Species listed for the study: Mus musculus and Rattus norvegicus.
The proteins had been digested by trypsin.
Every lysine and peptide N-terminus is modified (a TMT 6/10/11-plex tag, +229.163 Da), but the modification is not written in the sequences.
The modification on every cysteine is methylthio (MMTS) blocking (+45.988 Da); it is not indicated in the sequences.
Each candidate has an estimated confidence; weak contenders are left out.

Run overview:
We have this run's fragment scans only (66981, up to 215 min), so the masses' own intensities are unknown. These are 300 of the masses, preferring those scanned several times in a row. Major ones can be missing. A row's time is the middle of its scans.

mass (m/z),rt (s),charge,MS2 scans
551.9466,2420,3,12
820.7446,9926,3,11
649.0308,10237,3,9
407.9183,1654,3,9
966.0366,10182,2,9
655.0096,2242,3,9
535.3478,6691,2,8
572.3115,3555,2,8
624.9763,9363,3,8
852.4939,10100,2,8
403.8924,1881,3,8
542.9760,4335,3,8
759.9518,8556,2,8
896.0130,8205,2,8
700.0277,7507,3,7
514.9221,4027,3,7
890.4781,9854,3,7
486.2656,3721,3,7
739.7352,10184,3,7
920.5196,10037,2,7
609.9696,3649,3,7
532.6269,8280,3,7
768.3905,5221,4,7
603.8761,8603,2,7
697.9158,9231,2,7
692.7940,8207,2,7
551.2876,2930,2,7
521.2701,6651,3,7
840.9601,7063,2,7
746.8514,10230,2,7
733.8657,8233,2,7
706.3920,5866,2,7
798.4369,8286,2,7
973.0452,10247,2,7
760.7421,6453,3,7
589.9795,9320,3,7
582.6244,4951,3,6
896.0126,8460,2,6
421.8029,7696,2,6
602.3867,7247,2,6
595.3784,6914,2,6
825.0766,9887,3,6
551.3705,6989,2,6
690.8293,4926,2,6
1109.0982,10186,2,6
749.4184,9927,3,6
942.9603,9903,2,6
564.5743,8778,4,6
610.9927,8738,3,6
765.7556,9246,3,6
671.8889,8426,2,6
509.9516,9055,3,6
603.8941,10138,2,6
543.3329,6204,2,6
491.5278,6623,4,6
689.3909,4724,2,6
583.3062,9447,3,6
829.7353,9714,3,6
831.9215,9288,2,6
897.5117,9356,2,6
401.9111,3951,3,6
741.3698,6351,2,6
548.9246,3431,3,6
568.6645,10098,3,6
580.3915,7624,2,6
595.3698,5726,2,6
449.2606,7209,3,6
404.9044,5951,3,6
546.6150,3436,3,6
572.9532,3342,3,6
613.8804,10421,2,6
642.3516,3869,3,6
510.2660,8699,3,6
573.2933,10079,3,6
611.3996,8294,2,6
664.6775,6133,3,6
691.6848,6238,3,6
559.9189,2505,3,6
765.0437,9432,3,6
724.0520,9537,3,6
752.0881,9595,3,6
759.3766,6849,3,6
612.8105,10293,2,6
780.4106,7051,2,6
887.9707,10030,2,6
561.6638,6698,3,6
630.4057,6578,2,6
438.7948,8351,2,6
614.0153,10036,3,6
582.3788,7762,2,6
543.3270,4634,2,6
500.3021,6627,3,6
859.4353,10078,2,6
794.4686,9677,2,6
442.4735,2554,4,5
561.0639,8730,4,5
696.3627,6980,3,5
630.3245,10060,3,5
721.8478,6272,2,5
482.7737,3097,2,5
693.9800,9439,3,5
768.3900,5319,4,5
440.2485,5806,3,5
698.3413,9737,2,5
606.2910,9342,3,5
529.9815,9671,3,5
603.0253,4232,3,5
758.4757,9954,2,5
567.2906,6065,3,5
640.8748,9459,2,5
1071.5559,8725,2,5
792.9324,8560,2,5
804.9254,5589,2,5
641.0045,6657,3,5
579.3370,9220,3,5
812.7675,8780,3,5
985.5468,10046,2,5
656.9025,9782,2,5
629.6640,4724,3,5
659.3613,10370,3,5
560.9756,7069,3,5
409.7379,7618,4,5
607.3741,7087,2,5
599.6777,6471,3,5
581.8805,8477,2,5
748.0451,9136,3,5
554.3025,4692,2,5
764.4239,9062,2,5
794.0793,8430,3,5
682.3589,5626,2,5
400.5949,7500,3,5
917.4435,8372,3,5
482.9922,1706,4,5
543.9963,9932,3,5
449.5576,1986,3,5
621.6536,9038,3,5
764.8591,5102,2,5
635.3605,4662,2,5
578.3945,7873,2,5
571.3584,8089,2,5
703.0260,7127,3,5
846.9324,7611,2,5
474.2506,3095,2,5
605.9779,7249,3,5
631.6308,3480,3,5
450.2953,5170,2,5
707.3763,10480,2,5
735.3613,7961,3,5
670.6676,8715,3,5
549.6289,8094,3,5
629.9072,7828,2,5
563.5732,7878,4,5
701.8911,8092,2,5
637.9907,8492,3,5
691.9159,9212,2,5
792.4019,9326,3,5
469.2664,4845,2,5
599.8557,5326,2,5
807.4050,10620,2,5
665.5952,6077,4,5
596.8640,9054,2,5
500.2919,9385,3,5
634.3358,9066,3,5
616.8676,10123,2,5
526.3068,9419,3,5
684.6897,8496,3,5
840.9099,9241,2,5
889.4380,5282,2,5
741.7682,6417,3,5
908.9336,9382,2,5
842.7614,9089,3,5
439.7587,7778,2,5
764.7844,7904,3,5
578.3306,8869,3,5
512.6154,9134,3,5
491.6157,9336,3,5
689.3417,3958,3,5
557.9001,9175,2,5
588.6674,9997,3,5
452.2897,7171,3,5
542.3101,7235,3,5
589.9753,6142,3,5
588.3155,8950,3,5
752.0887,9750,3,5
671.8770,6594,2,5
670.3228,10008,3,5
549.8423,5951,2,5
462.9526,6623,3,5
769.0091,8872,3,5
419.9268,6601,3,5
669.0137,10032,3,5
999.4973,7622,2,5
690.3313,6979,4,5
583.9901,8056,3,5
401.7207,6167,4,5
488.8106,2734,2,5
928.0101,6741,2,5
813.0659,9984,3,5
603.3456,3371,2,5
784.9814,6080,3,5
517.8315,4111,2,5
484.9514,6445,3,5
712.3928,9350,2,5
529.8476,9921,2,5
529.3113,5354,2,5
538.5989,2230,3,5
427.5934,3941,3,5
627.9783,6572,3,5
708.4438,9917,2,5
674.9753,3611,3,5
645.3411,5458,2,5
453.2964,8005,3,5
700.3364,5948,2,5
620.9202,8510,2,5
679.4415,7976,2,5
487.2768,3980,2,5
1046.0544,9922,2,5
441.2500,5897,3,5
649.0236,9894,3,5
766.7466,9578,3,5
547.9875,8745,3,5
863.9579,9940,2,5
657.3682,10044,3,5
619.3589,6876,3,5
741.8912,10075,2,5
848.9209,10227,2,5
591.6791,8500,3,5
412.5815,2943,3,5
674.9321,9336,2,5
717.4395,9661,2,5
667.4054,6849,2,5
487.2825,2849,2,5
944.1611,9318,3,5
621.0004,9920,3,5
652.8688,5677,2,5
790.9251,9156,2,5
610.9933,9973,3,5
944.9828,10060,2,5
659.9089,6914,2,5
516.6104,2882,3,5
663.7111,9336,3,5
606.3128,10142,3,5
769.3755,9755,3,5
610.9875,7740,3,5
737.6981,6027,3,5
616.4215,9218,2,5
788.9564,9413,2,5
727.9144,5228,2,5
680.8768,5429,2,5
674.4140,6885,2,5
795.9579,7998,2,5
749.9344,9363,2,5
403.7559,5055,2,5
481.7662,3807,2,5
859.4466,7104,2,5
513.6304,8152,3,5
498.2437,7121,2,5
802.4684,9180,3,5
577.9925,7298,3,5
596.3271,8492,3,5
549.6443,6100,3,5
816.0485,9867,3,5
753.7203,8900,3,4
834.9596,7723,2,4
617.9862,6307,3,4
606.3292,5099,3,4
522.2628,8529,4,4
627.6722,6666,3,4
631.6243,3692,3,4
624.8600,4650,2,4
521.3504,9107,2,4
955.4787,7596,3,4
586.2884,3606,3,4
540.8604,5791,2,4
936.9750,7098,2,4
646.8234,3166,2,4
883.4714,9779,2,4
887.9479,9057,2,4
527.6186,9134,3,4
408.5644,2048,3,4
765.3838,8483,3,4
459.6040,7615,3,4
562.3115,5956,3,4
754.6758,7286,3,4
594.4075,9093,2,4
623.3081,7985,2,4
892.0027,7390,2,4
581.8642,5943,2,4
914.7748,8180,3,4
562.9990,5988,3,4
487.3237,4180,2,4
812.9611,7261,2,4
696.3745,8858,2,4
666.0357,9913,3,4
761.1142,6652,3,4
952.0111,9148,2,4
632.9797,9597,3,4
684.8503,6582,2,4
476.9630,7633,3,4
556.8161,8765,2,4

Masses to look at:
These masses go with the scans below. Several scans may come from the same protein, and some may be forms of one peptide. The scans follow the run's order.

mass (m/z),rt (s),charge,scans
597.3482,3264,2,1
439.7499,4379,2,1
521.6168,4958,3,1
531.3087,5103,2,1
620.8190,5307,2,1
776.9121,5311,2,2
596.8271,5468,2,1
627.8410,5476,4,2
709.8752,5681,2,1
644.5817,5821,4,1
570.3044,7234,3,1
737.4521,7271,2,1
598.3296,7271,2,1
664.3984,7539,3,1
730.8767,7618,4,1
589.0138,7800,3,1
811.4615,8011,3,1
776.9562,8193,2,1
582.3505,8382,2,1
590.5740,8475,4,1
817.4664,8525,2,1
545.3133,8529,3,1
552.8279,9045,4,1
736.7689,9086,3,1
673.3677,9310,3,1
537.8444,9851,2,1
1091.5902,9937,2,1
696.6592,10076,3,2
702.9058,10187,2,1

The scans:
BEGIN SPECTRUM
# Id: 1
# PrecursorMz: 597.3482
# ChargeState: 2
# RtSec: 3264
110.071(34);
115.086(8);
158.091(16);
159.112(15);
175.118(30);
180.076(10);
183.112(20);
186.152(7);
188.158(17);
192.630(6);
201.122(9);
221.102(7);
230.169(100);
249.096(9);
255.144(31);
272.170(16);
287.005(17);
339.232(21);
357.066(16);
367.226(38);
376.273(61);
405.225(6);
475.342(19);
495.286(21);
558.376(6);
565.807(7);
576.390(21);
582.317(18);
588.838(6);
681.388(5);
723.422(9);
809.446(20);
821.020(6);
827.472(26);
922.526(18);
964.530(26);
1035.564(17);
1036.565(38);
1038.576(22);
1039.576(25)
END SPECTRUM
Call: HQSVQLPR
Confidence: 0.99
Protein: Polypyrimidine tract-binding protein 1 (Ptbp1, Q00438, Rattus norvegicus)
Fragment annotation: 230.169 -> whole tag, 367.226 -> b1, 110.071 -> immonium H, 255.144 -> y2-NH3, 175.118 -> y1, 827.472 -> y7, 495.286 -> b2, 339.232 -> a1, 809.446 -> b5, 922.526 -> b6, 582.317 -> b3, 272.170 -> y2, 158.091 -> y1-NH3, 588.838 -> precursor-NH3^2+, 405.225 -> b5^2+, 681.388 -> b4

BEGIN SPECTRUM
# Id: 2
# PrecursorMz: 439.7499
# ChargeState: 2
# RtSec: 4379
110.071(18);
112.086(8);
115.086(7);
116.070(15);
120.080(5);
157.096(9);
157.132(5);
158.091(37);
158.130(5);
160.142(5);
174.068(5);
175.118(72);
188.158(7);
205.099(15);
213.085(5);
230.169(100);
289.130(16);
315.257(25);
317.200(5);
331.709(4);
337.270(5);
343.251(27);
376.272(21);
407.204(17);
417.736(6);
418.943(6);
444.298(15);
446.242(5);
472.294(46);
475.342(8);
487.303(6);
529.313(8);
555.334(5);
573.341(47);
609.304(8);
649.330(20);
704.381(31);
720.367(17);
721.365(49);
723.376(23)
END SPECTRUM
Call: unknown

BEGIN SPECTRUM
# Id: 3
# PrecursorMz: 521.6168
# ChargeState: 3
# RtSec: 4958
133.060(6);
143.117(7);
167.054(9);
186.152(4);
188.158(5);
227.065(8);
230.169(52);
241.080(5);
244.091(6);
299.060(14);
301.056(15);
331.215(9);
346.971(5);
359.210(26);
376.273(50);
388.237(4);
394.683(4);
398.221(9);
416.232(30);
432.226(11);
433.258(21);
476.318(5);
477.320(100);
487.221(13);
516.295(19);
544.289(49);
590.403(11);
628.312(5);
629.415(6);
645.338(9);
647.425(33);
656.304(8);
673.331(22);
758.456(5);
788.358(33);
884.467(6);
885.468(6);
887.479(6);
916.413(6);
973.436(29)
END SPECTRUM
Call: EGQEDQGLTK
Confidence: 0.99
Protein: Polypyrimidine tract-binding protein 1 (Ptbp1, Q00438, Rattus norvegicus) (or a close relative)
Fragment annotation: 477.320 -> y2, 230.169 -> whole tag, 376.273 -> y1, 544.289 -> b3, 788.358 -> b5, 647.425 -> y4, 416.232 -> b2, 973.436 -> b7, 359.210 -> b1, 673.331 -> b4, 516.295 -> a3, 590.403 -> y3, 331.215 -> a1, 645.338 -> a4, 398.221 -> b2-H2O, 656.304 -> b4-NH3, 629.415 -> y4-H2O, 916.413 -> b6, 244.091 -> int DQ, 758.456 -> y5-NH3, 388.237 -> a2

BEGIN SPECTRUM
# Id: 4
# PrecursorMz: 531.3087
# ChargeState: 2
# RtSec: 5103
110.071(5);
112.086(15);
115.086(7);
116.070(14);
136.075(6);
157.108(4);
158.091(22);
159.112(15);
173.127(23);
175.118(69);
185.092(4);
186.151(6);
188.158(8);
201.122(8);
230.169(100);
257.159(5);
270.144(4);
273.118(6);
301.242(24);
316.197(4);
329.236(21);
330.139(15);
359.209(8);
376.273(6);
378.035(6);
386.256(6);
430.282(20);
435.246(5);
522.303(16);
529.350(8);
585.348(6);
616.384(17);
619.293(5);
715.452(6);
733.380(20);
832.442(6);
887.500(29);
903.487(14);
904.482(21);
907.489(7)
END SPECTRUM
Call: VTVSVGDR
Confidence: 0.98
Protein: Nuclear pore membrane glycoprotein 210 (Nup210, P11654, Rattus norvegicus)
Fragment annotation: 230.169 -> whole tag, 175.118 -> y1, 887.500 -> b7, 301.242 -> a1, 173.127 -> int TV-CO, 158.091 -> y1-NH3, 329.236 -> b1, 733.380 -> y7, 430.282 -> b2, 616.384 -> b4, 522.303 -> precursor-H2O^2+, 112.086 -> immonium R-NH3, 330.139 -> y3-NH3, 201.122 -> int TV, 529.350 -> b3, 715.452 -> b5, 273.118 -> y2-NH3, 157.108 -> y1-H2O

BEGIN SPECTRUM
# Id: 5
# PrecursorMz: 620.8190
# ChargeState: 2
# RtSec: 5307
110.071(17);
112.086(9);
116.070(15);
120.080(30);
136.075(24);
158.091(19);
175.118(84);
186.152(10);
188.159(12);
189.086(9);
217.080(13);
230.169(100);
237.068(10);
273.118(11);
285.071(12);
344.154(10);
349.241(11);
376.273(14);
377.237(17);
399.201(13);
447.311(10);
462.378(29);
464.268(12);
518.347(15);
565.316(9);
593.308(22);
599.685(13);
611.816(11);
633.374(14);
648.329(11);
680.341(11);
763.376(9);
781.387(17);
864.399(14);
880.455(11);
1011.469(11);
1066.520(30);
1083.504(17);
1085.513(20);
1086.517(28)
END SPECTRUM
Call: FSESTVADR
Confidence: 0.99
Protein: Protein Shroom3 (Shroom3, Q9QXN0, Mus musculus)
Fragment annotation: 230.169 -> whole tag, 175.118 -> y1, 120.080 -> immonium F, 1066.520 -> b8, 593.308 -> b3, 158.091 -> y1-NH3, 781.387 -> b5, 377.237 -> b1, 864.399 -> y8, 217.080 -> int SE, 464.268 -> b2, 349.241 -> a1, 648.329 -> y6, 680.341 -> b4, 611.816 -> precursor-H2O^2+, 880.455 -> b6, 273.118 -> y2-NH3, 344.154 -> y3-NH3, 763.376 -> b5-H2O, 565.316 -> a3, 189.086 -> int ST, 112.086 -> immonium R-NH3

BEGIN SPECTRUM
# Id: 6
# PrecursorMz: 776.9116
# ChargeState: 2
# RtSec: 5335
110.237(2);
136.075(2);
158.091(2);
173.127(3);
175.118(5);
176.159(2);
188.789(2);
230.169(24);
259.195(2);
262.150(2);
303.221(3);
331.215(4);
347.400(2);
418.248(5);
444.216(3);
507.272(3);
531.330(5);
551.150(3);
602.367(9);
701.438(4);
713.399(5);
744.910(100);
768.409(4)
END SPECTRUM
Call: TSLAVTASM[Oxidation]PSSR
Confidence: 0.99
Protein: Nuclear pore membrane glycoprotein 210 (Nup210, P11654, Rattus norvegicus)
Fragment annotation: 744.910 -> precursor-CH4SO^2+, 230.169 -> whole tag, 602.367 -> b4, 531.330 -> b3, 418.248 -> b2, 175.118 -> y1, 331.215 -> b1, 701.438 -> b5, 303.221 -> a1, 262.150 -> y2, 158.091 -> y1-NH3

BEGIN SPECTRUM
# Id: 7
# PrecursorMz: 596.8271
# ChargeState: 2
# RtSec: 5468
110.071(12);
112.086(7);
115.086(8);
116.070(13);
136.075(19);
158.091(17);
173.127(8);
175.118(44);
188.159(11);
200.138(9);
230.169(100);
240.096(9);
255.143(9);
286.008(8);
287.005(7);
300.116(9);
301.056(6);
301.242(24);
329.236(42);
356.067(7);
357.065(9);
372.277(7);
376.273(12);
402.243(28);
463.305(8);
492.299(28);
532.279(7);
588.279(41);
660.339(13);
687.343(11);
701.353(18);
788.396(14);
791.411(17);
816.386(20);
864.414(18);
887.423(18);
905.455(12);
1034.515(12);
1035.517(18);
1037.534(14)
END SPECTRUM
Call: VYPSDNIR
Confidence: 0.99
Protein: Nuclear pore membrane glycoprotein 210 (Nup210, P11654, Rattus norvegicus)
Fragment annotation: 230.169 -> whole tag, 175.118 -> y1, 329.236 -> b1, 492.299 -> b2, 402.243 -> y3, 301.242 -> a1, 136.075 -> immonium Y, 701.353 -> y6, 864.414 -> y7, 791.411 -> b5, 158.091 -> y1-NH3, 905.455 -> b6, 300.116 -> int PSD, 112.086 -> immonium R-NH3
Likely interfering peptide: NEDVEALQQQQTR (3+, m/z 596.64): 532.279 -> y4, 588.279 -> b3, 660.339 -> y5, 687.343 -> b4, 788.396 -> y6, 816.386 -> b5, 887.423 -> b6

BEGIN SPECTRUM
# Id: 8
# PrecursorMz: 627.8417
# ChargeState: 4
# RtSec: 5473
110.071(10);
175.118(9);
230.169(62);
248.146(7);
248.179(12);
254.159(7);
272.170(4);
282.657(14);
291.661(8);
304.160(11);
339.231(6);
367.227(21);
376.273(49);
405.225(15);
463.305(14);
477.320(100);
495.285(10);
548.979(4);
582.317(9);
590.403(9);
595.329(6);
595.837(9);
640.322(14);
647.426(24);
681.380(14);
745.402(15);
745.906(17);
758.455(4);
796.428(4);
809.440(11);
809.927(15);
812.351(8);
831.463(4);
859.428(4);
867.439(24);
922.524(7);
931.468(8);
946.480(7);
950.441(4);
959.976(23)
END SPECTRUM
Relative to scan 3, the neutral mass is about 945.51 Da heavier. The peaks in common include that scan's y1, y2, y3 and y4.
Call: HQSVQLPREGQEDQGLTK
Confidence: 0.99
Protein: Polypyrimidine tract-binding protein 1 (Ptbp1, Q00438, Rattus norvegicus)
Fragment annotation: 477.320 -> y2, 230.169 -> whole tag, 376.273 -> y1, 867.439 -> b13^2+, 647.426 -> y4, 959.976 -> b15^2+, 367.227 -> b1, 745.906 -> b11^2+ M+1, 405.225 -> b5^2+, 809.927 -> b12^2+, 745.402 -> b11^2+, 640.322 -> b15^3+, 681.380 -> b4, 282.657 -> b3-H2O^2+, 809.440 -> b5, 495.285 -> b2, 110.071 -> immonium H, 582.317 -> b3, 590.403 -> y3, 291.661 -> b3^2+, 931.468 -> b14^2+, 254.159 -> int PR, 248.146 -> b2^2+, 922.524 -> b6, 339.231 -> a1, 758.455 -> y5-NH3

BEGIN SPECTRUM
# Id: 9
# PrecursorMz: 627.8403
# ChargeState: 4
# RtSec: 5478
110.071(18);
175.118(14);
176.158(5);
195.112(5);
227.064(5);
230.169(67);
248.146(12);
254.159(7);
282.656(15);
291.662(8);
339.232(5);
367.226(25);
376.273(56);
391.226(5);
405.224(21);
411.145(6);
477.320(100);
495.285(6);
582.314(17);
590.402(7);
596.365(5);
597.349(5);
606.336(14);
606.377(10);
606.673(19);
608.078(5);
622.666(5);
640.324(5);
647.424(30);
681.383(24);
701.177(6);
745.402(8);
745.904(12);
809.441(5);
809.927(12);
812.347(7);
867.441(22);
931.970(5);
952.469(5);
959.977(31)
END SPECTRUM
The same precursor as scan 8 and at about the same time. Shared peaks include that scan's b12^2+, b13^2+, b15^2+, b15^3+, y1, y2, y3 and y4.
Call: HQSVQLPREGQEDQGLTK
Confidence: 0.99
Protein: Polypyrimidine tract-binding protein 1 (Ptbp1, Q00438, Rattus norvegicus)
Fragment annotation: 477.320 -> y2, 230.169 -> whole tag, 376.273 -> y1, 959.977 -> b15^2+, 647.424 -> y4, 367.226 -> b1, 681.383 -> b4, 867.441 -> b13^2+, 405.224 -> b5^2+, 110.071 -> immonium H, 582.314 -> b3, 282.656 -> b3-H2O^2+, 809.927 -> b12^2+, 745.904 -> b11^2+ M+1, 248.146 -> b2^2+, 291.662 -> b3^2+, 745.402 -> b11^2+, 590.402 -> y3, 254.159 -> int PR, 495.285 -> b2, 640.324 -> b15^3+, 809.441 -> b5, 339.232 -> a1

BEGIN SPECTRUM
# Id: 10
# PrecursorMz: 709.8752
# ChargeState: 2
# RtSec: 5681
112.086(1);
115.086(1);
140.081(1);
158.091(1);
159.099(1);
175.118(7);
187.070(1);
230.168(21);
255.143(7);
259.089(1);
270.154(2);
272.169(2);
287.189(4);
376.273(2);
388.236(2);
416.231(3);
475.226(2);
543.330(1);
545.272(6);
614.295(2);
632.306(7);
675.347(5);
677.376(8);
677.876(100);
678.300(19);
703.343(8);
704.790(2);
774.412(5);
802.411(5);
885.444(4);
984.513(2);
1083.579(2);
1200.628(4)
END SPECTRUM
Call: GEESAVM[Oxidation]VVPR
Confidence: 0.99
Protein: Carboxypeptidase Q (Cpq, Q6IRK9, Rattus norvegicus)
Fragment annotation: 677.876 -> precursor-CH4SO^2+, 230.168 -> whole tag, 703.343 -> b5, 632.306 -> b4, 255.143 -> y2-NH3, 175.118 -> y1, 545.272 -> b3, 774.412 -> a6, 802.411 -> b6, 675.347 -> a5, 287.189 -> b1, 885.444 -> b7-CH4SO, 416.231 -> b2, 272.169 -> y2, 1083.579 -> b9-CH4SO, 388.236 -> a2, 984.513 -> b8-CH4SO, 614.295 -> b4-H2O, 112.086 -> immonium R-NH3, 158.091 -> y1-NH3

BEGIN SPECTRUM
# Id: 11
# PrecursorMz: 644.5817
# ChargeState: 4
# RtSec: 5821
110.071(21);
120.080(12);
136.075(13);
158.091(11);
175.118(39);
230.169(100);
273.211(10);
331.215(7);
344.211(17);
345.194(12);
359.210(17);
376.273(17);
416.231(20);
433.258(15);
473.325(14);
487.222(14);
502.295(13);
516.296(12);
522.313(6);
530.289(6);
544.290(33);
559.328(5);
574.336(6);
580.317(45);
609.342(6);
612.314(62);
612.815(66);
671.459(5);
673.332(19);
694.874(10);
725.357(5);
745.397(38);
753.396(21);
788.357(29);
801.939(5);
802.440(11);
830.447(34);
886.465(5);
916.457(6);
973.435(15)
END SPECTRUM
Against scan 3, the neutral mass is about 1012.47 Da heavier. Recurring here: scan 3's b1, b2, b3, b4, b5 and b7.
Call: EGQEDQGLTKDYGSSPLHR
Confidence: 0.99
Protein: Polypyrimidine tract-binding protein 1 (Ptbp1, Q00438, Rattus norvegicus)
Fragment annotation: 230.169 -> whole tag, 175.118 -> y1, 745.397 -> y11^2+, 830.447 -> y13^2+, 544.290 -> b3, 788.357 -> b5, 110.071 -> immonium H, 753.396 -> y7, 416.231 -> b2, 673.332 -> b4, 359.210 -> b1, 973.435 -> b7, 136.075 -> immonium Y, 516.296 -> a3, 158.091 -> y1-NH3, 694.874 -> y10^2+, 331.215 -> a1, 574.336 -> int TKD, 916.457 -> y8, 609.342 -> y5, 522.313 -> y4, 801.939 -> y12^2+

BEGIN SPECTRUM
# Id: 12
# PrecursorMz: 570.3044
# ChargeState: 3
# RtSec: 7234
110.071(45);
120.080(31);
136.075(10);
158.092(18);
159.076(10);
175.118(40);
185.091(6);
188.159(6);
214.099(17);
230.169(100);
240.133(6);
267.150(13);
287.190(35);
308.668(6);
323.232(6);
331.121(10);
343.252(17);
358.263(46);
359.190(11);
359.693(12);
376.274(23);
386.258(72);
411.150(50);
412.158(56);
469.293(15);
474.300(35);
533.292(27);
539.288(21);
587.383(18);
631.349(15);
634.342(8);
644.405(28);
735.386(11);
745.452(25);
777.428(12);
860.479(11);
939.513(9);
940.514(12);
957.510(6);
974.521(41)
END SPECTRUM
Call: GVM[Oxidation]TTGGDTGLSVIR
Confidence: 0.99
Protein: Nuclear pore membrane glycoprotein 210 (Nup210, P11654, Rattus norvegicus)
Fragment annotation: 230.169 -> whole tag, 386.258 -> b2, 358.263 -> a2, 974.521 -> y10, 175.118 -> y1, 287.190 -> b1, 474.300 -> y4, 644.405 -> y6, 533.292 -> b3, 745.452 -> y7, 587.383 -> y5, 158.092 -> y1-NH3, 469.293 -> b3-CH4SO, 359.190 -> int TGLS, 860.479 -> y8, 735.386 -> b5, 159.076 -> int TG, 331.121 -> int TGGD, 634.342 -> b4

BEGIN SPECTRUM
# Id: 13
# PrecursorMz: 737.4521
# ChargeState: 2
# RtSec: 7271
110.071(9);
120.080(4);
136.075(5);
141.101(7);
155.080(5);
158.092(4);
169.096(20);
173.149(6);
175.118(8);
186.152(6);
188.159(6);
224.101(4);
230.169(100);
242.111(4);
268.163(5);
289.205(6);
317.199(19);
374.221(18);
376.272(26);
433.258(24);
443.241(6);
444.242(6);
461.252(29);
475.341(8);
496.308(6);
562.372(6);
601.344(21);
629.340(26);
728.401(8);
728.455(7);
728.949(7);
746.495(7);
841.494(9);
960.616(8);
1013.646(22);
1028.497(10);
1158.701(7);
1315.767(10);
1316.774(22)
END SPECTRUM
Call: SGSPAVLASVK
Confidence: 0.99
Protein: Nuclear pore membrane glycoprotein 210 (Nup210, P11654, Rattus norvegicus)
Fragment annotation: 230.169 -> whole tag, 461.252 -> b3, 376.272 -> y1, 629.340 -> b5, 433.258 -> a3, 1013.646 -> y8, 601.344 -> a5, 169.096 -> int PA, 317.199 -> b1, 374.221 -> b2, 841.494 -> b7, 475.341 -> y2, 141.101 -> int PA-CO, 746.495 -> y5, 289.205 -> a1, 562.372 -> y3, 443.241 -> b3-H2O, 268.163 -> int PAV, 242.111 -> int GSP, 224.101 -> int GSP-H2O

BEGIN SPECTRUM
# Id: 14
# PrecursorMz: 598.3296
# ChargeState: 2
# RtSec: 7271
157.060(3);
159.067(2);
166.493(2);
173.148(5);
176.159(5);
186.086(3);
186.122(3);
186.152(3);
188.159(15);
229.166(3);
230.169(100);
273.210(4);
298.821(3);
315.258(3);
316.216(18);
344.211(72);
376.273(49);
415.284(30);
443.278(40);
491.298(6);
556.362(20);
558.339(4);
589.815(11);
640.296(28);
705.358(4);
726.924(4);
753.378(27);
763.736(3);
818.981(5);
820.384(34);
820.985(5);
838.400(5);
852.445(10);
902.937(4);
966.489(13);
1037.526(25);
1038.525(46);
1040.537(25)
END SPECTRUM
Call: AAALCDK
Confidence: 0.95
Protein: Serine/threonine-protein phosphatase 2A 55 kDa regulatory subunit B gamma isoform (Ppp2r2c, P97888, Rattus norvegicus)
Fragment annotation: 230.169 -> whole tag, 376.273 -> y1, 443.278 -> b3, 820.384 -> b6, 415.284 -> a3, 640.296 -> y3, 753.378 -> y4, 556.362 -> b4, 589.815 -> precursor-NH3^2+, 491.298 -> y2, 273.210 -> a1, 705.358 -> b5

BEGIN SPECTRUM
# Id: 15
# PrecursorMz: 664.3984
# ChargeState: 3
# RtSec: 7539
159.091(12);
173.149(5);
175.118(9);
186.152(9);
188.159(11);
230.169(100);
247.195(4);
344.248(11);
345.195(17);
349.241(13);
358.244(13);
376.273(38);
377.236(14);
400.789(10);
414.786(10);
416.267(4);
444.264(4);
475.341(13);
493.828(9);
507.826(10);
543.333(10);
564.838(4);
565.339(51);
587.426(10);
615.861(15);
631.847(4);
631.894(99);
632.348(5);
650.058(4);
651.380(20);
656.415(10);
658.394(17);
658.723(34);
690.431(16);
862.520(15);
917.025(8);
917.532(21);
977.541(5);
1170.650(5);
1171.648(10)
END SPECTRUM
Call: KQLWDTANTVK
Confidence: 0.99
Protein: Glycogen [starch] synthase, muscle (Gys1, A2RRU1, Rattus norvegicus)
Fragment annotation: 230.169 -> whole tag, 565.339 -> b5^2+, 376.273 -> y1, 658.723 -> precursor-NH3^3+, 651.380 -> b7^2+, 658.394 -> precursor-H2O^3+, 690.431 -> y4, 615.861 -> b6^2+, 862.520 -> y6, 358.244 -> b2^2+, 475.341 -> y2, 349.241 -> b2-H2O^2+, 159.091 -> immonium W, 587.426 -> b1, 414.786 -> b3^2+, 507.826 -> b4^2+, 977.541 -> y7

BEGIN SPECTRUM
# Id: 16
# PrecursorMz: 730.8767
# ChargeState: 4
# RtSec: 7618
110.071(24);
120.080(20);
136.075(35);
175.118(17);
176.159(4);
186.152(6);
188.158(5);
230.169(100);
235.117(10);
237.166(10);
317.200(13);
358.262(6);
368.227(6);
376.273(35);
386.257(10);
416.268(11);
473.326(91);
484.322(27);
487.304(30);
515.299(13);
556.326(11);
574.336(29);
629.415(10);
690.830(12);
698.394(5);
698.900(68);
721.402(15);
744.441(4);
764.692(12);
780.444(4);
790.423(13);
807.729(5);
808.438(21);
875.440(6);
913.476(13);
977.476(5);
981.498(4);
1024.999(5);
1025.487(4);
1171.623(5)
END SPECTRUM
Call: SVASFSIYSPHTGHQGYQDGVPK
Confidence: 0.99
Protein: Carboxypeptidase Q (Cpq, Q6IRK9, Rattus norvegicus)
Fragment annotation: 230.169 -> whole tag, 473.326 -> y2, 136.075 -> immonium Y, 376.273 -> y1, 487.304 -> b3, 574.336 -> b4, 110.071 -> immonium H, 808.438 -> b6, 120.080 -> immonium F, 721.402 -> b5, 317.200 -> b1, 790.423 -> b6-H2O, 764.692 -> b19^3+, 416.268 -> b2, 556.326 -> b4-H2O, 629.415 -> y4, 237.166 -> y2^2+, 235.117 -> int PH, 358.262 -> y1-H2O, 875.440 -> y14^2+, 1024.999 -> b17^2+, 780.444 -> a6, 744.441 -> y5

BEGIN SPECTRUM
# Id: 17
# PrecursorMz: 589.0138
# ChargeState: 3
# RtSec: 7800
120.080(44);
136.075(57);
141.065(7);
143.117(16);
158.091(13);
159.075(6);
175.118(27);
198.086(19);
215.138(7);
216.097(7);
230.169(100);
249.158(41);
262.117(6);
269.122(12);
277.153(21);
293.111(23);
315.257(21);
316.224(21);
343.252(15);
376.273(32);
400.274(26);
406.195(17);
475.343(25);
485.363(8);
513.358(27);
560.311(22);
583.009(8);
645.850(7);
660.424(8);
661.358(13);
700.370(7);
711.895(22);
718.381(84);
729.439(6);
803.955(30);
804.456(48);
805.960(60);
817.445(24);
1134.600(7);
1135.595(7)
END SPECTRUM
Call: IGLFNSSADRVK
Confidence: 0.99
Protein: Glycogen [starch] synthase, muscle (Gys1, A2RRU1, Rattus norvegicus)
Fragment annotation: 230.169 -> whole tag, 120.080 -> immonium F, 376.273 -> y1, 513.358 -> b3, 400.274 -> b2, 475.343 -> y2, 711.895 -> y11^2+, 315.257 -> a1, 316.224 -> y3^2+, 343.252 -> b1, 485.363 -> a3, 660.424 -> b4, 583.009 -> precursor-H2O^3+, 1135.595 -> b9 M+1, 1134.600 -> b9, 645.850 -> b10^2+, 729.439 -> y4-NH3

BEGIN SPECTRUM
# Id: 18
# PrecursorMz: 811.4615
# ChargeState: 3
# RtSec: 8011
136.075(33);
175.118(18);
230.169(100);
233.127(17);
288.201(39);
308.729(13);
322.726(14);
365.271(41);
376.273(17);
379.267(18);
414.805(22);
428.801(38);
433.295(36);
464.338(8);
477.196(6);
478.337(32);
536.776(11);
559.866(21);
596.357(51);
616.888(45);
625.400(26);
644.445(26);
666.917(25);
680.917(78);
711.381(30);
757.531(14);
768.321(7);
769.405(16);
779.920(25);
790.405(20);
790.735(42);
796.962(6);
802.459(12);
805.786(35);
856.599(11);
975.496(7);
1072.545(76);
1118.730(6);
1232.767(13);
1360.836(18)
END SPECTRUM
Call: GKIVVYNQPYTDYGK
Confidence: 0.99
Protein: Carboxypeptidase Q (Cpq, Q6IRK9, Rattus norvegicus)
Fragment annotation: 230.169 -> whole tag, 680.917 -> b8^2+, 1072.545 -> y7, 596.357 -> y3, 616.888 -> b7^2+, 428.801 -> b4^2+, 433.295 -> y2, 805.786 -> precursor-NH3^3+, 136.075 -> immonium Y, 478.337 -> b5^2+, 711.381 -> y4, 644.445 -> b2, 559.866 -> b6^2+, 379.267 -> b3^2+, 1360.836 -> b8, 376.273 -> y1, 322.726 -> b2^2+, 757.531 -> b3, 1232.767 -> b7, 802.459 -> b10-NH3^2+, 856.599 -> b4, 536.776 -> y7^2+, 975.496 -> y6, 1118.730 -> b6, 477.196 -> int PYTD

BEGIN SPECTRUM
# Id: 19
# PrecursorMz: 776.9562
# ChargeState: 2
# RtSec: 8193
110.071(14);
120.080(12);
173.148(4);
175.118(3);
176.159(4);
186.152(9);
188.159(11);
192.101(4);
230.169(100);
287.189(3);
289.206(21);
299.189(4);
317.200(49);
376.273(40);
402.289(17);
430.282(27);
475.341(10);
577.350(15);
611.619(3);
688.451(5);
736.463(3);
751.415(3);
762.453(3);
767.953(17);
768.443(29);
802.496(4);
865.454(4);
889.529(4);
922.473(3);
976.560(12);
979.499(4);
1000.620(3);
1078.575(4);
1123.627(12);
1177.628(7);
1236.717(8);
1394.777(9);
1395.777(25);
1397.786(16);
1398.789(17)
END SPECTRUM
Call: SLFSSNGGVVK
Confidence: 0.99
Protein: Polypyrimidine tract-binding protein 1 (Ptbp1, Q00438, Rattus norvegicus)
Fragment annotation: 230.169 -> whole tag, 317.200 -> b1, 376.273 -> y1, 768.443 -> precursor-NH3^2+, 430.282 -> b2, 289.206 -> a1, 402.289 -> a2, 767.953 -> precursor-H2O^2+, 577.350 -> b3, 976.560 -> y8, 1123.627 -> y9, 120.080 -> immonium F, 475.341 -> y2, 1236.717 -> y10, 1177.628 -> b10, 688.451 -> y5, 979.499 -> b8, 889.529 -> y7, 1078.575 -> b9, 802.496 -> y6, 865.454 -> b6, 751.415 -> b5, 922.473 -> b7

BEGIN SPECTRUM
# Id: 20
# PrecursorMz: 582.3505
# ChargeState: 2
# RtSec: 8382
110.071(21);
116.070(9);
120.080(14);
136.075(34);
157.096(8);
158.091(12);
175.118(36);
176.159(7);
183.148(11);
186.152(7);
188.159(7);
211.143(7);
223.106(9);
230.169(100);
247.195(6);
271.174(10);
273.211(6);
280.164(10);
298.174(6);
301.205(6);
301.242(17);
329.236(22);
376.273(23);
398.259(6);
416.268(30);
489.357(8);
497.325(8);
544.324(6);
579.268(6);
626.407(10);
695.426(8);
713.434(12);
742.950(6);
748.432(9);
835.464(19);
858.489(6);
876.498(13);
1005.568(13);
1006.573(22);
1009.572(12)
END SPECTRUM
Call: VSPISYLR
Confidence: 0.99
Protein: Nuclear pore membrane glycoprotein 210 (Nup210, P11654, Rattus norvegicus)
Fragment annotation: 230.169 -> whole tag, 175.118 -> y1, 136.075 -> immonium Y, 416.268 -> b2, 329.236 -> b1, 835.464 -> y7, 301.242 -> a1, 876.498 -> b6, 713.434 -> b5, 158.091 -> y1-NH3, 183.148 -> int PI-CO, 271.174 -> y2-NH3, 626.407 -> b4, 280.164 -> int SPI-H2O, 748.432 -> y6, 695.426 -> b5-H2O, 211.143 -> int PI, 398.259 -> b2-H2O, 858.489 -> b6-H2O, 298.174 -> int SPI

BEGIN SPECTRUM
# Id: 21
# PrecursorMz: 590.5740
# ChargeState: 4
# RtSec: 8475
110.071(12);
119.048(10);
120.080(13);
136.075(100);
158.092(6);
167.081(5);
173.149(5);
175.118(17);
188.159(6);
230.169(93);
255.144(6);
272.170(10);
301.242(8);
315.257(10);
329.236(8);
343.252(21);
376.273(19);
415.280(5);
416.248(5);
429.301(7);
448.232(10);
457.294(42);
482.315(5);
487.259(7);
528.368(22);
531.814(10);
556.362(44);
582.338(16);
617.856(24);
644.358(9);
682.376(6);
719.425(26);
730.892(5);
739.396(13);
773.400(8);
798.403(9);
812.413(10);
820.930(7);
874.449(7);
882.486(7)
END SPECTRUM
Call: INVYYNEATGNKYVPR
Confidence: 0.99
Protein: Tubulin beta-2B chain (Tubb2b, Q3KRE8, Rattus norvegicus)
Fragment annotation: 136.075 -> immonium Y, 230.169 -> whole tag, 556.362 -> b3, 457.294 -> b2, 719.425 -> b4, 617.856 -> y9^2+, 528.368 -> a3, 343.252 -> b1, 175.118 -> y1, 582.338 -> y8^2+, 739.396 -> y11^2+, 531.814 -> y7^2+, 315.257 -> a1, 272.170 -> y2, 812.413 -> y12-NH3^2+, 882.486 -> b5, 429.301 -> a2, 820.930 -> y12^2+, 255.144 -> y2-NH3, 682.376 -> y10^2+, 158.092 -> y1-NH3

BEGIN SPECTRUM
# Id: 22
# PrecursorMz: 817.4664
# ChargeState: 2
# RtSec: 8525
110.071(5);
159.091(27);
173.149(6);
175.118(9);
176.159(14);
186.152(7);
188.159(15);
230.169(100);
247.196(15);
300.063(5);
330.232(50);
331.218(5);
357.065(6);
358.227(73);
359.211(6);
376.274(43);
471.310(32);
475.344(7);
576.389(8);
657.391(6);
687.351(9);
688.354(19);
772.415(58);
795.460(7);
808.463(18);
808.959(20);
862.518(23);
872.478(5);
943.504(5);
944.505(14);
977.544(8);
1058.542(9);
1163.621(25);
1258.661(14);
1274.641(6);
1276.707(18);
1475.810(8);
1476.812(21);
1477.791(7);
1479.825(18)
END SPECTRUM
Relative to scan 15, this peptide measures about 357.26 Da lighter. Recurring here: that scan's y1, y2, y6 and y7.
Call: QLWDTANTVK
Confidence: 0.99
Protein: Glycogen [starch] synthase, muscle (Gys1, A2RRU1, Rattus norvegicus)
Fragment annotation: 230.169 -> whole tag, 358.227 -> b1, 772.415 -> b4, 330.232 -> a1, 376.274 -> y1, 471.310 -> b2, 159.091 -> immonium W, 1163.621 -> y8, 862.518 -> y6, 808.959 -> precursor-NH3^2+, 808.463 -> precursor-H2O^2+, 1276.707 -> y9, 1258.661 -> b9, 944.505 -> b6, 1058.542 -> b7, 576.389 -> y3, 977.544 -> y7, 475.344 -> y2, 657.391 -> b3

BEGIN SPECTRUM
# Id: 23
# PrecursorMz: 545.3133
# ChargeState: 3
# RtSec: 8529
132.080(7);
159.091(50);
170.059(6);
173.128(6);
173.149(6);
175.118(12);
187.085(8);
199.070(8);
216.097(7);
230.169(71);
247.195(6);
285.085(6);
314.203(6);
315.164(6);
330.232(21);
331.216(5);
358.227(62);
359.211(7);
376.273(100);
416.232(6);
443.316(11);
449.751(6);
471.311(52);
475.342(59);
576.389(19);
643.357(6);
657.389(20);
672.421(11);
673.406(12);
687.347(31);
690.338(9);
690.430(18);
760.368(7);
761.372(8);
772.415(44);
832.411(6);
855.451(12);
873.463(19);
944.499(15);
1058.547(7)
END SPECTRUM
The same neutral mass as scan 22, at another charge and at about the same time. The peaks in common include scan 22's b2, b3, b4, b6, b7, y1, y2 and y3.
Call: QLWDTANTVK
Confidence: 0.99
Protein: Glycogen [starch] synthase, muscle (Gys1, A2RRU1, Rattus norvegicus)
Fragment annotation: 376.273 -> y1, 230.169 -> whole tag, 358.227 -> b1, 475.342 -> y2, 471.311 -> b2, 159.091 -> immonium W, 772.415 -> b4, 330.232 -> a1, 657.389 -> b3, 576.389 -> y3, 873.463 -> b5, 690.430 -> y4, 944.499 -> b6, 855.451 -> b5-H2O, 673.406 -> y4-NH3, 443.316 -> a2, 672.421 -> y4-H2O, 216.097 -> int NT, 1058.547 -> b7, 315.164 -> int NTV

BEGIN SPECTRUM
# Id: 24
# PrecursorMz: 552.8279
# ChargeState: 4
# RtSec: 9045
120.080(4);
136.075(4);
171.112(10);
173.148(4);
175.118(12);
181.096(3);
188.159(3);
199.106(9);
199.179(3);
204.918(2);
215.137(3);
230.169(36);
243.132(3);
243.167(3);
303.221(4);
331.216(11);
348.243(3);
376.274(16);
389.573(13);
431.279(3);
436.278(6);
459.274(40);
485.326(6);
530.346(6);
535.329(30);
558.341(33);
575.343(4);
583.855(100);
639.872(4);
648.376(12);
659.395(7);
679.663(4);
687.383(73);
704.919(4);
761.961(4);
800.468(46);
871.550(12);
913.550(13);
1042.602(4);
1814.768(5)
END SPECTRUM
Call: TQVELLEPPTPELKR
Confidence: 0.99
Protein: Glycogen [starch] synthase, muscle (Gys1, A2RRU1, Rattus norvegicus)
Fragment annotation: 583.855 -> y8^2+, 687.383 -> b4, 800.468 -> b5, 459.274 -> b2, 230.169 -> whole tag, 558.341 -> b3, 535.329 -> y7^2+, 389.573 -> y8^3+, 913.550 -> b6, 648.376 -> y9^2+, 175.118 -> y1, 871.550 -> y5, 331.216 -> b1, 171.112 -> int PT-CO, 199.106 -> int PT, 530.346 -> a3, 436.278 -> y5^2+, 1042.602 -> b7, 704.919 -> y10^2+, 575.343 -> y8-NH3^2+, 303.221 -> a1, 243.132 -> int EL, 431.279 -> a2, 181.096 -> int PT-H2O, 215.137 -> int EL-CO

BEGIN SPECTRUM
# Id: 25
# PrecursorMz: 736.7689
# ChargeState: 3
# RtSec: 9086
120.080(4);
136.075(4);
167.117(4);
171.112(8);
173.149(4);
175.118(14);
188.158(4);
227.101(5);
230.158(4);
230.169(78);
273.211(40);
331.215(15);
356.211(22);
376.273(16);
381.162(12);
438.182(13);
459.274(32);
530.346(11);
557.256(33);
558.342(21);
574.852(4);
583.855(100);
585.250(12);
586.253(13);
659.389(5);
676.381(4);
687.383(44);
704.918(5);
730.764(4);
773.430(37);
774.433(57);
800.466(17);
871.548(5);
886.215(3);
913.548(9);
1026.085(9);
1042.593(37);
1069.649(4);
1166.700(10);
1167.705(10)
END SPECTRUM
Same neutral mass as scan 24, in a different charge state. Recurring here: that scan's b4, b5, b6, b7, y1, y5, y8^2+ and y10^2+.
Call: TQVELLEPPTPELKR
Confidence: 0.99
Protein: Glycogen [starch] synthase, muscle (Gys1, A2RRU1, Rattus norvegicus)
Fragment annotation: 583.855 -> y8^2+, 230.169 -> whole tag, 687.383 -> b4, 1042.593 -> b7, 459.274 -> b2, 558.342 -> b3, 800.466 -> b5, 331.215 -> b1, 175.118 -> y1, 530.346 -> a3, 1167.705 -> y8 M+1, 1166.700 -> y8, 913.548 -> b6, 227.101 -> int EP, 659.389 -> a4, 871.548 -> y5, 704.918 -> y10^2+, 1069.649 -> y7, 730.764 -> precursor-H2O^3+, 574.852 -> y8-H2O^2+

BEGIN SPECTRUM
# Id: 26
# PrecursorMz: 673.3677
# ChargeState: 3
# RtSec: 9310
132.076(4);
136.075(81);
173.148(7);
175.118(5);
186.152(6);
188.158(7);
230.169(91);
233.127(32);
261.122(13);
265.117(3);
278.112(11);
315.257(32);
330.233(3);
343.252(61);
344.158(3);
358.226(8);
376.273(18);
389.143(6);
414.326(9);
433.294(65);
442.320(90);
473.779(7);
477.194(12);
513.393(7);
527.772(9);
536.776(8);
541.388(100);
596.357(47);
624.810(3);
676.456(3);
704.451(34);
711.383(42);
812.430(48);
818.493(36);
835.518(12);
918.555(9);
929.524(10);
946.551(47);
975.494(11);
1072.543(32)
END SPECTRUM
Compared with scan 18, this peptide measures about 414.28 Da lighter. The peaks in common include scan 18's y1, y2, y3, y4, y6, y7 and y7^2+. Shifted by that mass: scan 18's b3 to 343.252 (b1 here), b4 to 442.320 (b2 here), b6 to 704.451 (b4 here), b7 to 818.493 (b5 here), b8 to 946.551 (b6 here).
Call: IVVYNQPYTDYGK
Confidence: 0.99
Protein: Carboxypeptidase Q (Cpq, Q6IRK9, Rattus norvegicus)
Fragment annotation: 541.388 -> b3, 230.169 -> whole tag, 442.320 -> b2, 136.075 -> immonium Y, 433.294 -> y2, 343.252 -> b1, 812.430 -> y5, 596.357 -> y3, 946.551 -> b6, 711.383 -> y4, 818.493 -> b5, 704.451 -> b4, 315.257 -> a1, 233.127 -> int PY-CO, 1072.543 -> y7, 376.273 -> y1, 261.122 -> int PY, 477.194 -> int PYTD, 278.112 -> int YN, 975.494 -> y6, 929.524 -> b6-NH3, 414.326 -> a2, 918.555 -> a6, 527.772 -> y7-H2O^2+, 536.776 -> y7^2+, 513.393 -> a3, 676.456 -> a4, 265.117 -> int YT

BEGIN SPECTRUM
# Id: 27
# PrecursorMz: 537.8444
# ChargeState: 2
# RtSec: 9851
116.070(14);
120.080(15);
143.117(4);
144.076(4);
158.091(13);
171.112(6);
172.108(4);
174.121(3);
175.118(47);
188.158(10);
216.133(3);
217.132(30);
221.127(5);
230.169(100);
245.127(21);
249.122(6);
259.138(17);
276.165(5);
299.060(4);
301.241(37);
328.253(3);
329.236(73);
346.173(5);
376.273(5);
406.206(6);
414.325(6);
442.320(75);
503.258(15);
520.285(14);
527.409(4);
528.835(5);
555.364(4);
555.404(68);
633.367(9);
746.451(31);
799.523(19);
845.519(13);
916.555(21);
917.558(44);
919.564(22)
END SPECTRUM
Call: VLLPFTR
Confidence: 0.99
Protein: Nuclear pore membrane glycoprotein 210 (Nup210, P11654, Rattus norvegicus)
Fragment annotation: 230.169 -> whole tag, 442.320 -> b2, 329.236 -> b1, 555.404 -> b3, 175.118 -> y1, 301.241 -> a1, 746.451 -> y6, 217.132 -> int PF-CO, 245.127 -> int PF, 799.523 -> b5, 259.138 -> y2-NH3, 503.258 -> y4-NH3, 120.080 -> immonium F, 520.285 -> y4, 158.091 -> y1-NH3, 633.367 -> y5, 249.122 -> int FT, 406.206 -> y3-NH3, 414.325 -> a2, 276.165 -> y2, 221.127 -> int FT-CO, 346.173 -> int PFT, 528.835 -> precursor-H2O^2+, 527.409 -> a3

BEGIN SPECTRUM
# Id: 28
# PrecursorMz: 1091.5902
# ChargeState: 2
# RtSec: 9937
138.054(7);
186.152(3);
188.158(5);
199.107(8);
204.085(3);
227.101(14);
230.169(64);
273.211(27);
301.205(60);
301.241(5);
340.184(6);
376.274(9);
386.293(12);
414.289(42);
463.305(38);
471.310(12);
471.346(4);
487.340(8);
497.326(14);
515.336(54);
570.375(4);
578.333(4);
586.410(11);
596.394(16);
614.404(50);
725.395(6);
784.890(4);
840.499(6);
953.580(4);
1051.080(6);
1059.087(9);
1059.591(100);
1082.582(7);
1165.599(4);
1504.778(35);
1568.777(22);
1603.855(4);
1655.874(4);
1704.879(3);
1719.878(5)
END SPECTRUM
Call: ALTVPELTQQM[Oxidation]FDSK
Confidence: 0.99
Protein: Tubulin beta-2B chain (Tubb2b, Q3KRE8, Rattus norvegicus) (or a close relative)
Fragment annotation: 1059.591 -> precursor-CH4SO^2+, 230.169 -> whole tag, 301.205 -> b1, 515.336 -> b3, 614.404 -> b4, 414.289 -> b2, 463.305 -> y2, 1504.778 -> y11-CH4SO, 273.211 -> a1, 1568.777 -> y11, 596.394 -> b4-H2O, 497.326 -> b3-H2O, 227.101 -> int PE, 386.293 -> a2, 586.410 -> a4, 376.274 -> y1, 487.340 -> a3, 199.107 -> int PE-CO, 1082.582 -> precursor-H2O^2+, 725.395 -> y4, 340.184 -> int PEL, 840.499 -> b6, 1719.878 -> b13, 1655.874 -> b13-CH4SO, 578.333 -> y3, 953.580 -> b7, 784.890 -> y11^2+, 1165.599 -> y8-CH4SO

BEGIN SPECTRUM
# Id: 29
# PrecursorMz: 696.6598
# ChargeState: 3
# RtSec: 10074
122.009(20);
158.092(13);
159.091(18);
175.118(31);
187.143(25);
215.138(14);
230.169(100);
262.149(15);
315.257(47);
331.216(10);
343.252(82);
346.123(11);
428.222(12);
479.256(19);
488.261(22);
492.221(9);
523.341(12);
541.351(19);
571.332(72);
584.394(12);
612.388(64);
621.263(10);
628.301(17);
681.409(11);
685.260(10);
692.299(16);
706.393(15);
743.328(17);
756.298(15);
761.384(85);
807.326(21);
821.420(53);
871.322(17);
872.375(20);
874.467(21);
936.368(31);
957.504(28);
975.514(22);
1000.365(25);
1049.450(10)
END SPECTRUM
Call: IPTACITIEDAEM[Oxidation]M[Oxidation]SR
Confidence: 0.99
Protein: Carboxypeptidase Q (Cpq, Q6IRK9, Rattus norvegicus)
Fragment annotation: 230.169 -> whole tag, 761.384 -> b5, 343.252 -> b1, 612.388 -> b4, 315.257 -> a1, 936.368 -> y8-CH4SO, 175.118 -> y1, 957.504 -> b7-H2O, 1000.365 -> y8, 187.143 -> int IT-CO, 975.514 -> b7, 807.326 -> y7-CH4SO, 874.467 -> b6, 541.351 -> b3, 871.322 -> y7, 692.299 -> y6-CH4SO, 262.149 -> y2, 756.298 -> y6, 215.138 -> int IT, 158.092 -> y1-NH3, 523.341 -> b3-H2O, 584.394 -> a4, 621.263 -> y5-CH4SO, 685.260 -> y5, 1049.450 -> y9-CH4SO, 492.221 -> y4-CH4SO

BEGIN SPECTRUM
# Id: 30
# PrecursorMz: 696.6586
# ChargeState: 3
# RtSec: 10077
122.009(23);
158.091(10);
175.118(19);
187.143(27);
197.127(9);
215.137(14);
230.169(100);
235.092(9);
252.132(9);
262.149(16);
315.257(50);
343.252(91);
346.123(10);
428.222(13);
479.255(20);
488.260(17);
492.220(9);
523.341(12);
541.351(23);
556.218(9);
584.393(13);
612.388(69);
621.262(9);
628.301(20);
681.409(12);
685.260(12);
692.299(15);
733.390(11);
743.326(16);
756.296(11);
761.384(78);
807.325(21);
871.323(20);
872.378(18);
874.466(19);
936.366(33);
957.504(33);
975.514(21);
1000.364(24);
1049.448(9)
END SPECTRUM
Same precursor as scan 29 and at about the same time. The peaks in common include scan 29's b6, b7, y1, y2, y5, y6, y7 and y8.
Call: IPTACITIEDAEM[Oxidation]M[Oxidation]SR
Confidence: 0.99
Protein: Carboxypeptidase Q (Cpq, Q6IRK9, Rattus norvegicus)
Fragment annotation: 230.169 -> whole tag, 343.252 -> b1, 761.384 -> b5, 612.388 -> b4, 315.257 -> a1, 957.504 -> b7-H2O, 936.366 -> y8-CH4SO, 187.143 -> int IT-CO, 1000.364 -> y8, 541.351 -> b3, 807.325 -> y7-CH4SO, 975.514 -> b7, 871.323 -> y7, 175.118 -> y1, 874.466 -> b6, 262.149 -> y2, 692.299 -> y6-CH4SO, 215.137 -> int IT, 584.393 -> a4, 523.341 -> b3-H2O, 685.260 -> y5, 756.296 -> y6, 733.390 -> a5, 158.091 -> y1-NH3, 1049.448 -> y9-CH4SO, 621.262 -> y5-CH4SO, 492.220 -> y4-CH4SO, 197.127 -> int IT-H2O, 556.218 -> y4

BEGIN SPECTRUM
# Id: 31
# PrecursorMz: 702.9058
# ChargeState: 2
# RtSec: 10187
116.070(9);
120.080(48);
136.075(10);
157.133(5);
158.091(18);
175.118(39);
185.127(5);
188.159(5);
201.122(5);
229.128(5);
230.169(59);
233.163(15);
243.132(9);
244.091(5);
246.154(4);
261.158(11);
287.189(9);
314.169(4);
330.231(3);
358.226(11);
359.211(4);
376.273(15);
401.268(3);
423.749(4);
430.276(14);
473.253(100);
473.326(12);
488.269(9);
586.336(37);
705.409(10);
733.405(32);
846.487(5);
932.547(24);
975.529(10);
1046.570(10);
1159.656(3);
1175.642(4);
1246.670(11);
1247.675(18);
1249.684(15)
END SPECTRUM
Call: GADIFLEALAR
Confidence: 0.99
Protein: Glycogen [starch] synthase, muscle (Gys1, A2RRU1, Rattus norvegicus)
Fragment annotation: 473.253 -> b3, 230.169 -> whole tag, 120.080 -> immonium F, 175.118 -> y1, 586.336 -> b4, 733.405 -> b5, 932.547 -> y8, 158.091 -> y1-NH3, 233.163 -> int IF-CO, 430.276 -> y4, 261.158 -> int IF, 358.226 -> b2, 975.529 -> b7, 705.409 -> a5, 1046.570 -> b8, 243.132 -> int LE, 287.189 -> b1, 157.133 -> int AL-CO, 229.128 -> y2-NH3, 185.127 -> int AL, 846.487 -> b6, 246.154 -> y2, 314.169 -> int LEA, 1159.656 -> b9, 330.231 -> a2

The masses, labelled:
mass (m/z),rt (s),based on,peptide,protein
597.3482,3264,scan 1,HQSVQLPR,Ptbp1
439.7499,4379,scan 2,unlabelled,-
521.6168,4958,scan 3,EGQEDQGLTK,Ptbp1 (or a close relative)
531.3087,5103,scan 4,VTVSVGDR,Nup210
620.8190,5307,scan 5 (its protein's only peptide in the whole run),FSESTVADR,Shroom3 (rests on one peptide)
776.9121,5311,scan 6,TSLAVTASM[Oxidation]PSSR,Nup210
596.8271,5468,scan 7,VYPSDNIR,Nup210
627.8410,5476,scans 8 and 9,HQSVQLPREGQEDQGLTK,Ptbp1
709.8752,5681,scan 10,GEESAVM[Oxidation]VVPR,Cpq
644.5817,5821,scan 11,EGQEDQGLTKDYGSSPLHR,Ptbp1
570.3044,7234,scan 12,GVM[Oxidation]TTGGDTGLSVIR,Nup210
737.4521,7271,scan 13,SGSPAVLASVK,Nup210
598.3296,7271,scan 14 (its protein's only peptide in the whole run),AAALCDK,Ppp2r2c (rests on one peptide)
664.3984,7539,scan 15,KQLWDTANTVK,Gys1
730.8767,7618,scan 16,SVASFSIYSPHTGHQGYQDGVPK,Cpq
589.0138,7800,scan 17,IGLFNSSADRVK,Gys1
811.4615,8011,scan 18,GKIVVYNQPYTDYGK,Cpq
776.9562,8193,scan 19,SLFSSNGGVVK,Ptbp1
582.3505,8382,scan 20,VSPISYLR,Nup210
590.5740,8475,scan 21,INVYYNEATGNKYVPR,Tubb2b
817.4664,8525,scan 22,QLWDTANTVK,Gys1
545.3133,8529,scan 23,QLWDTANTVK,Gys1
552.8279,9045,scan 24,TQVELLEPPTPELKR,Gys1
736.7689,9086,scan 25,TQVELLEPPTPELKR,Gys1
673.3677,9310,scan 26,IVVYNQPYTDYGK,Cpq
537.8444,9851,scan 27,VLLPFTR,Nup210
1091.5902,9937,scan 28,ALTVPELTQQM[Oxidation]FDSK,Tubb2b (or a close relative)
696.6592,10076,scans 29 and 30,IPTACITIEDAEM[Oxidation]M[Oxidation]SR,Cpq
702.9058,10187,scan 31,GADIFLEALAR,Gys1

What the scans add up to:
- Scans 1, 3, 8, 9, 11 and 19: 5 peptides of Polypyrimidine tract-binding protein 1 (Ptbp1, Q00438, Rattus norvegicus). These scans cover residues 436-462 and 497-507 of its 556 residues. 1 of the peptides could also come from a close relative.
- Scans 4, 6, 7, 12, 13, 20 and 27: 7 peptides of Nuclear pore membrane glycoprotein 210 (Nup210, P11654, Rattus norvegicus). These scans cover residues 33-39, 380-387, 501-515, 1371-1378, 1577-1584, 1663-1675 and 1725-1735 of its 1886 residues.
- Scans 10, 16, 18, 26, 29 and 30: 5 peptides of Carboxypeptidase Q (Cpq, Q6IRK9, Rattus norvegicus). These scans cover residues 116-126, 168-182 and 206-244 of its 472 residues.
- Scans 15, 17, 22, 23, 24, 25 and 31: 5 peptides of Glycogen [starch] synthase, muscle (Gys1, A2RRU1, Rattus norvegicus). These scans cover residues 75-89, 338-348, 387-397 and 463-474 of its 738 residues.
- Scans 21 and 28: 2 peptides of Tubulin beta-2B chain (Tubb2b, Q3KRE8, Rattus norvegicus). These scans cover residues 47-62 and 283-297 of its 445 residues. 1 of the peptides could also come from a close relative.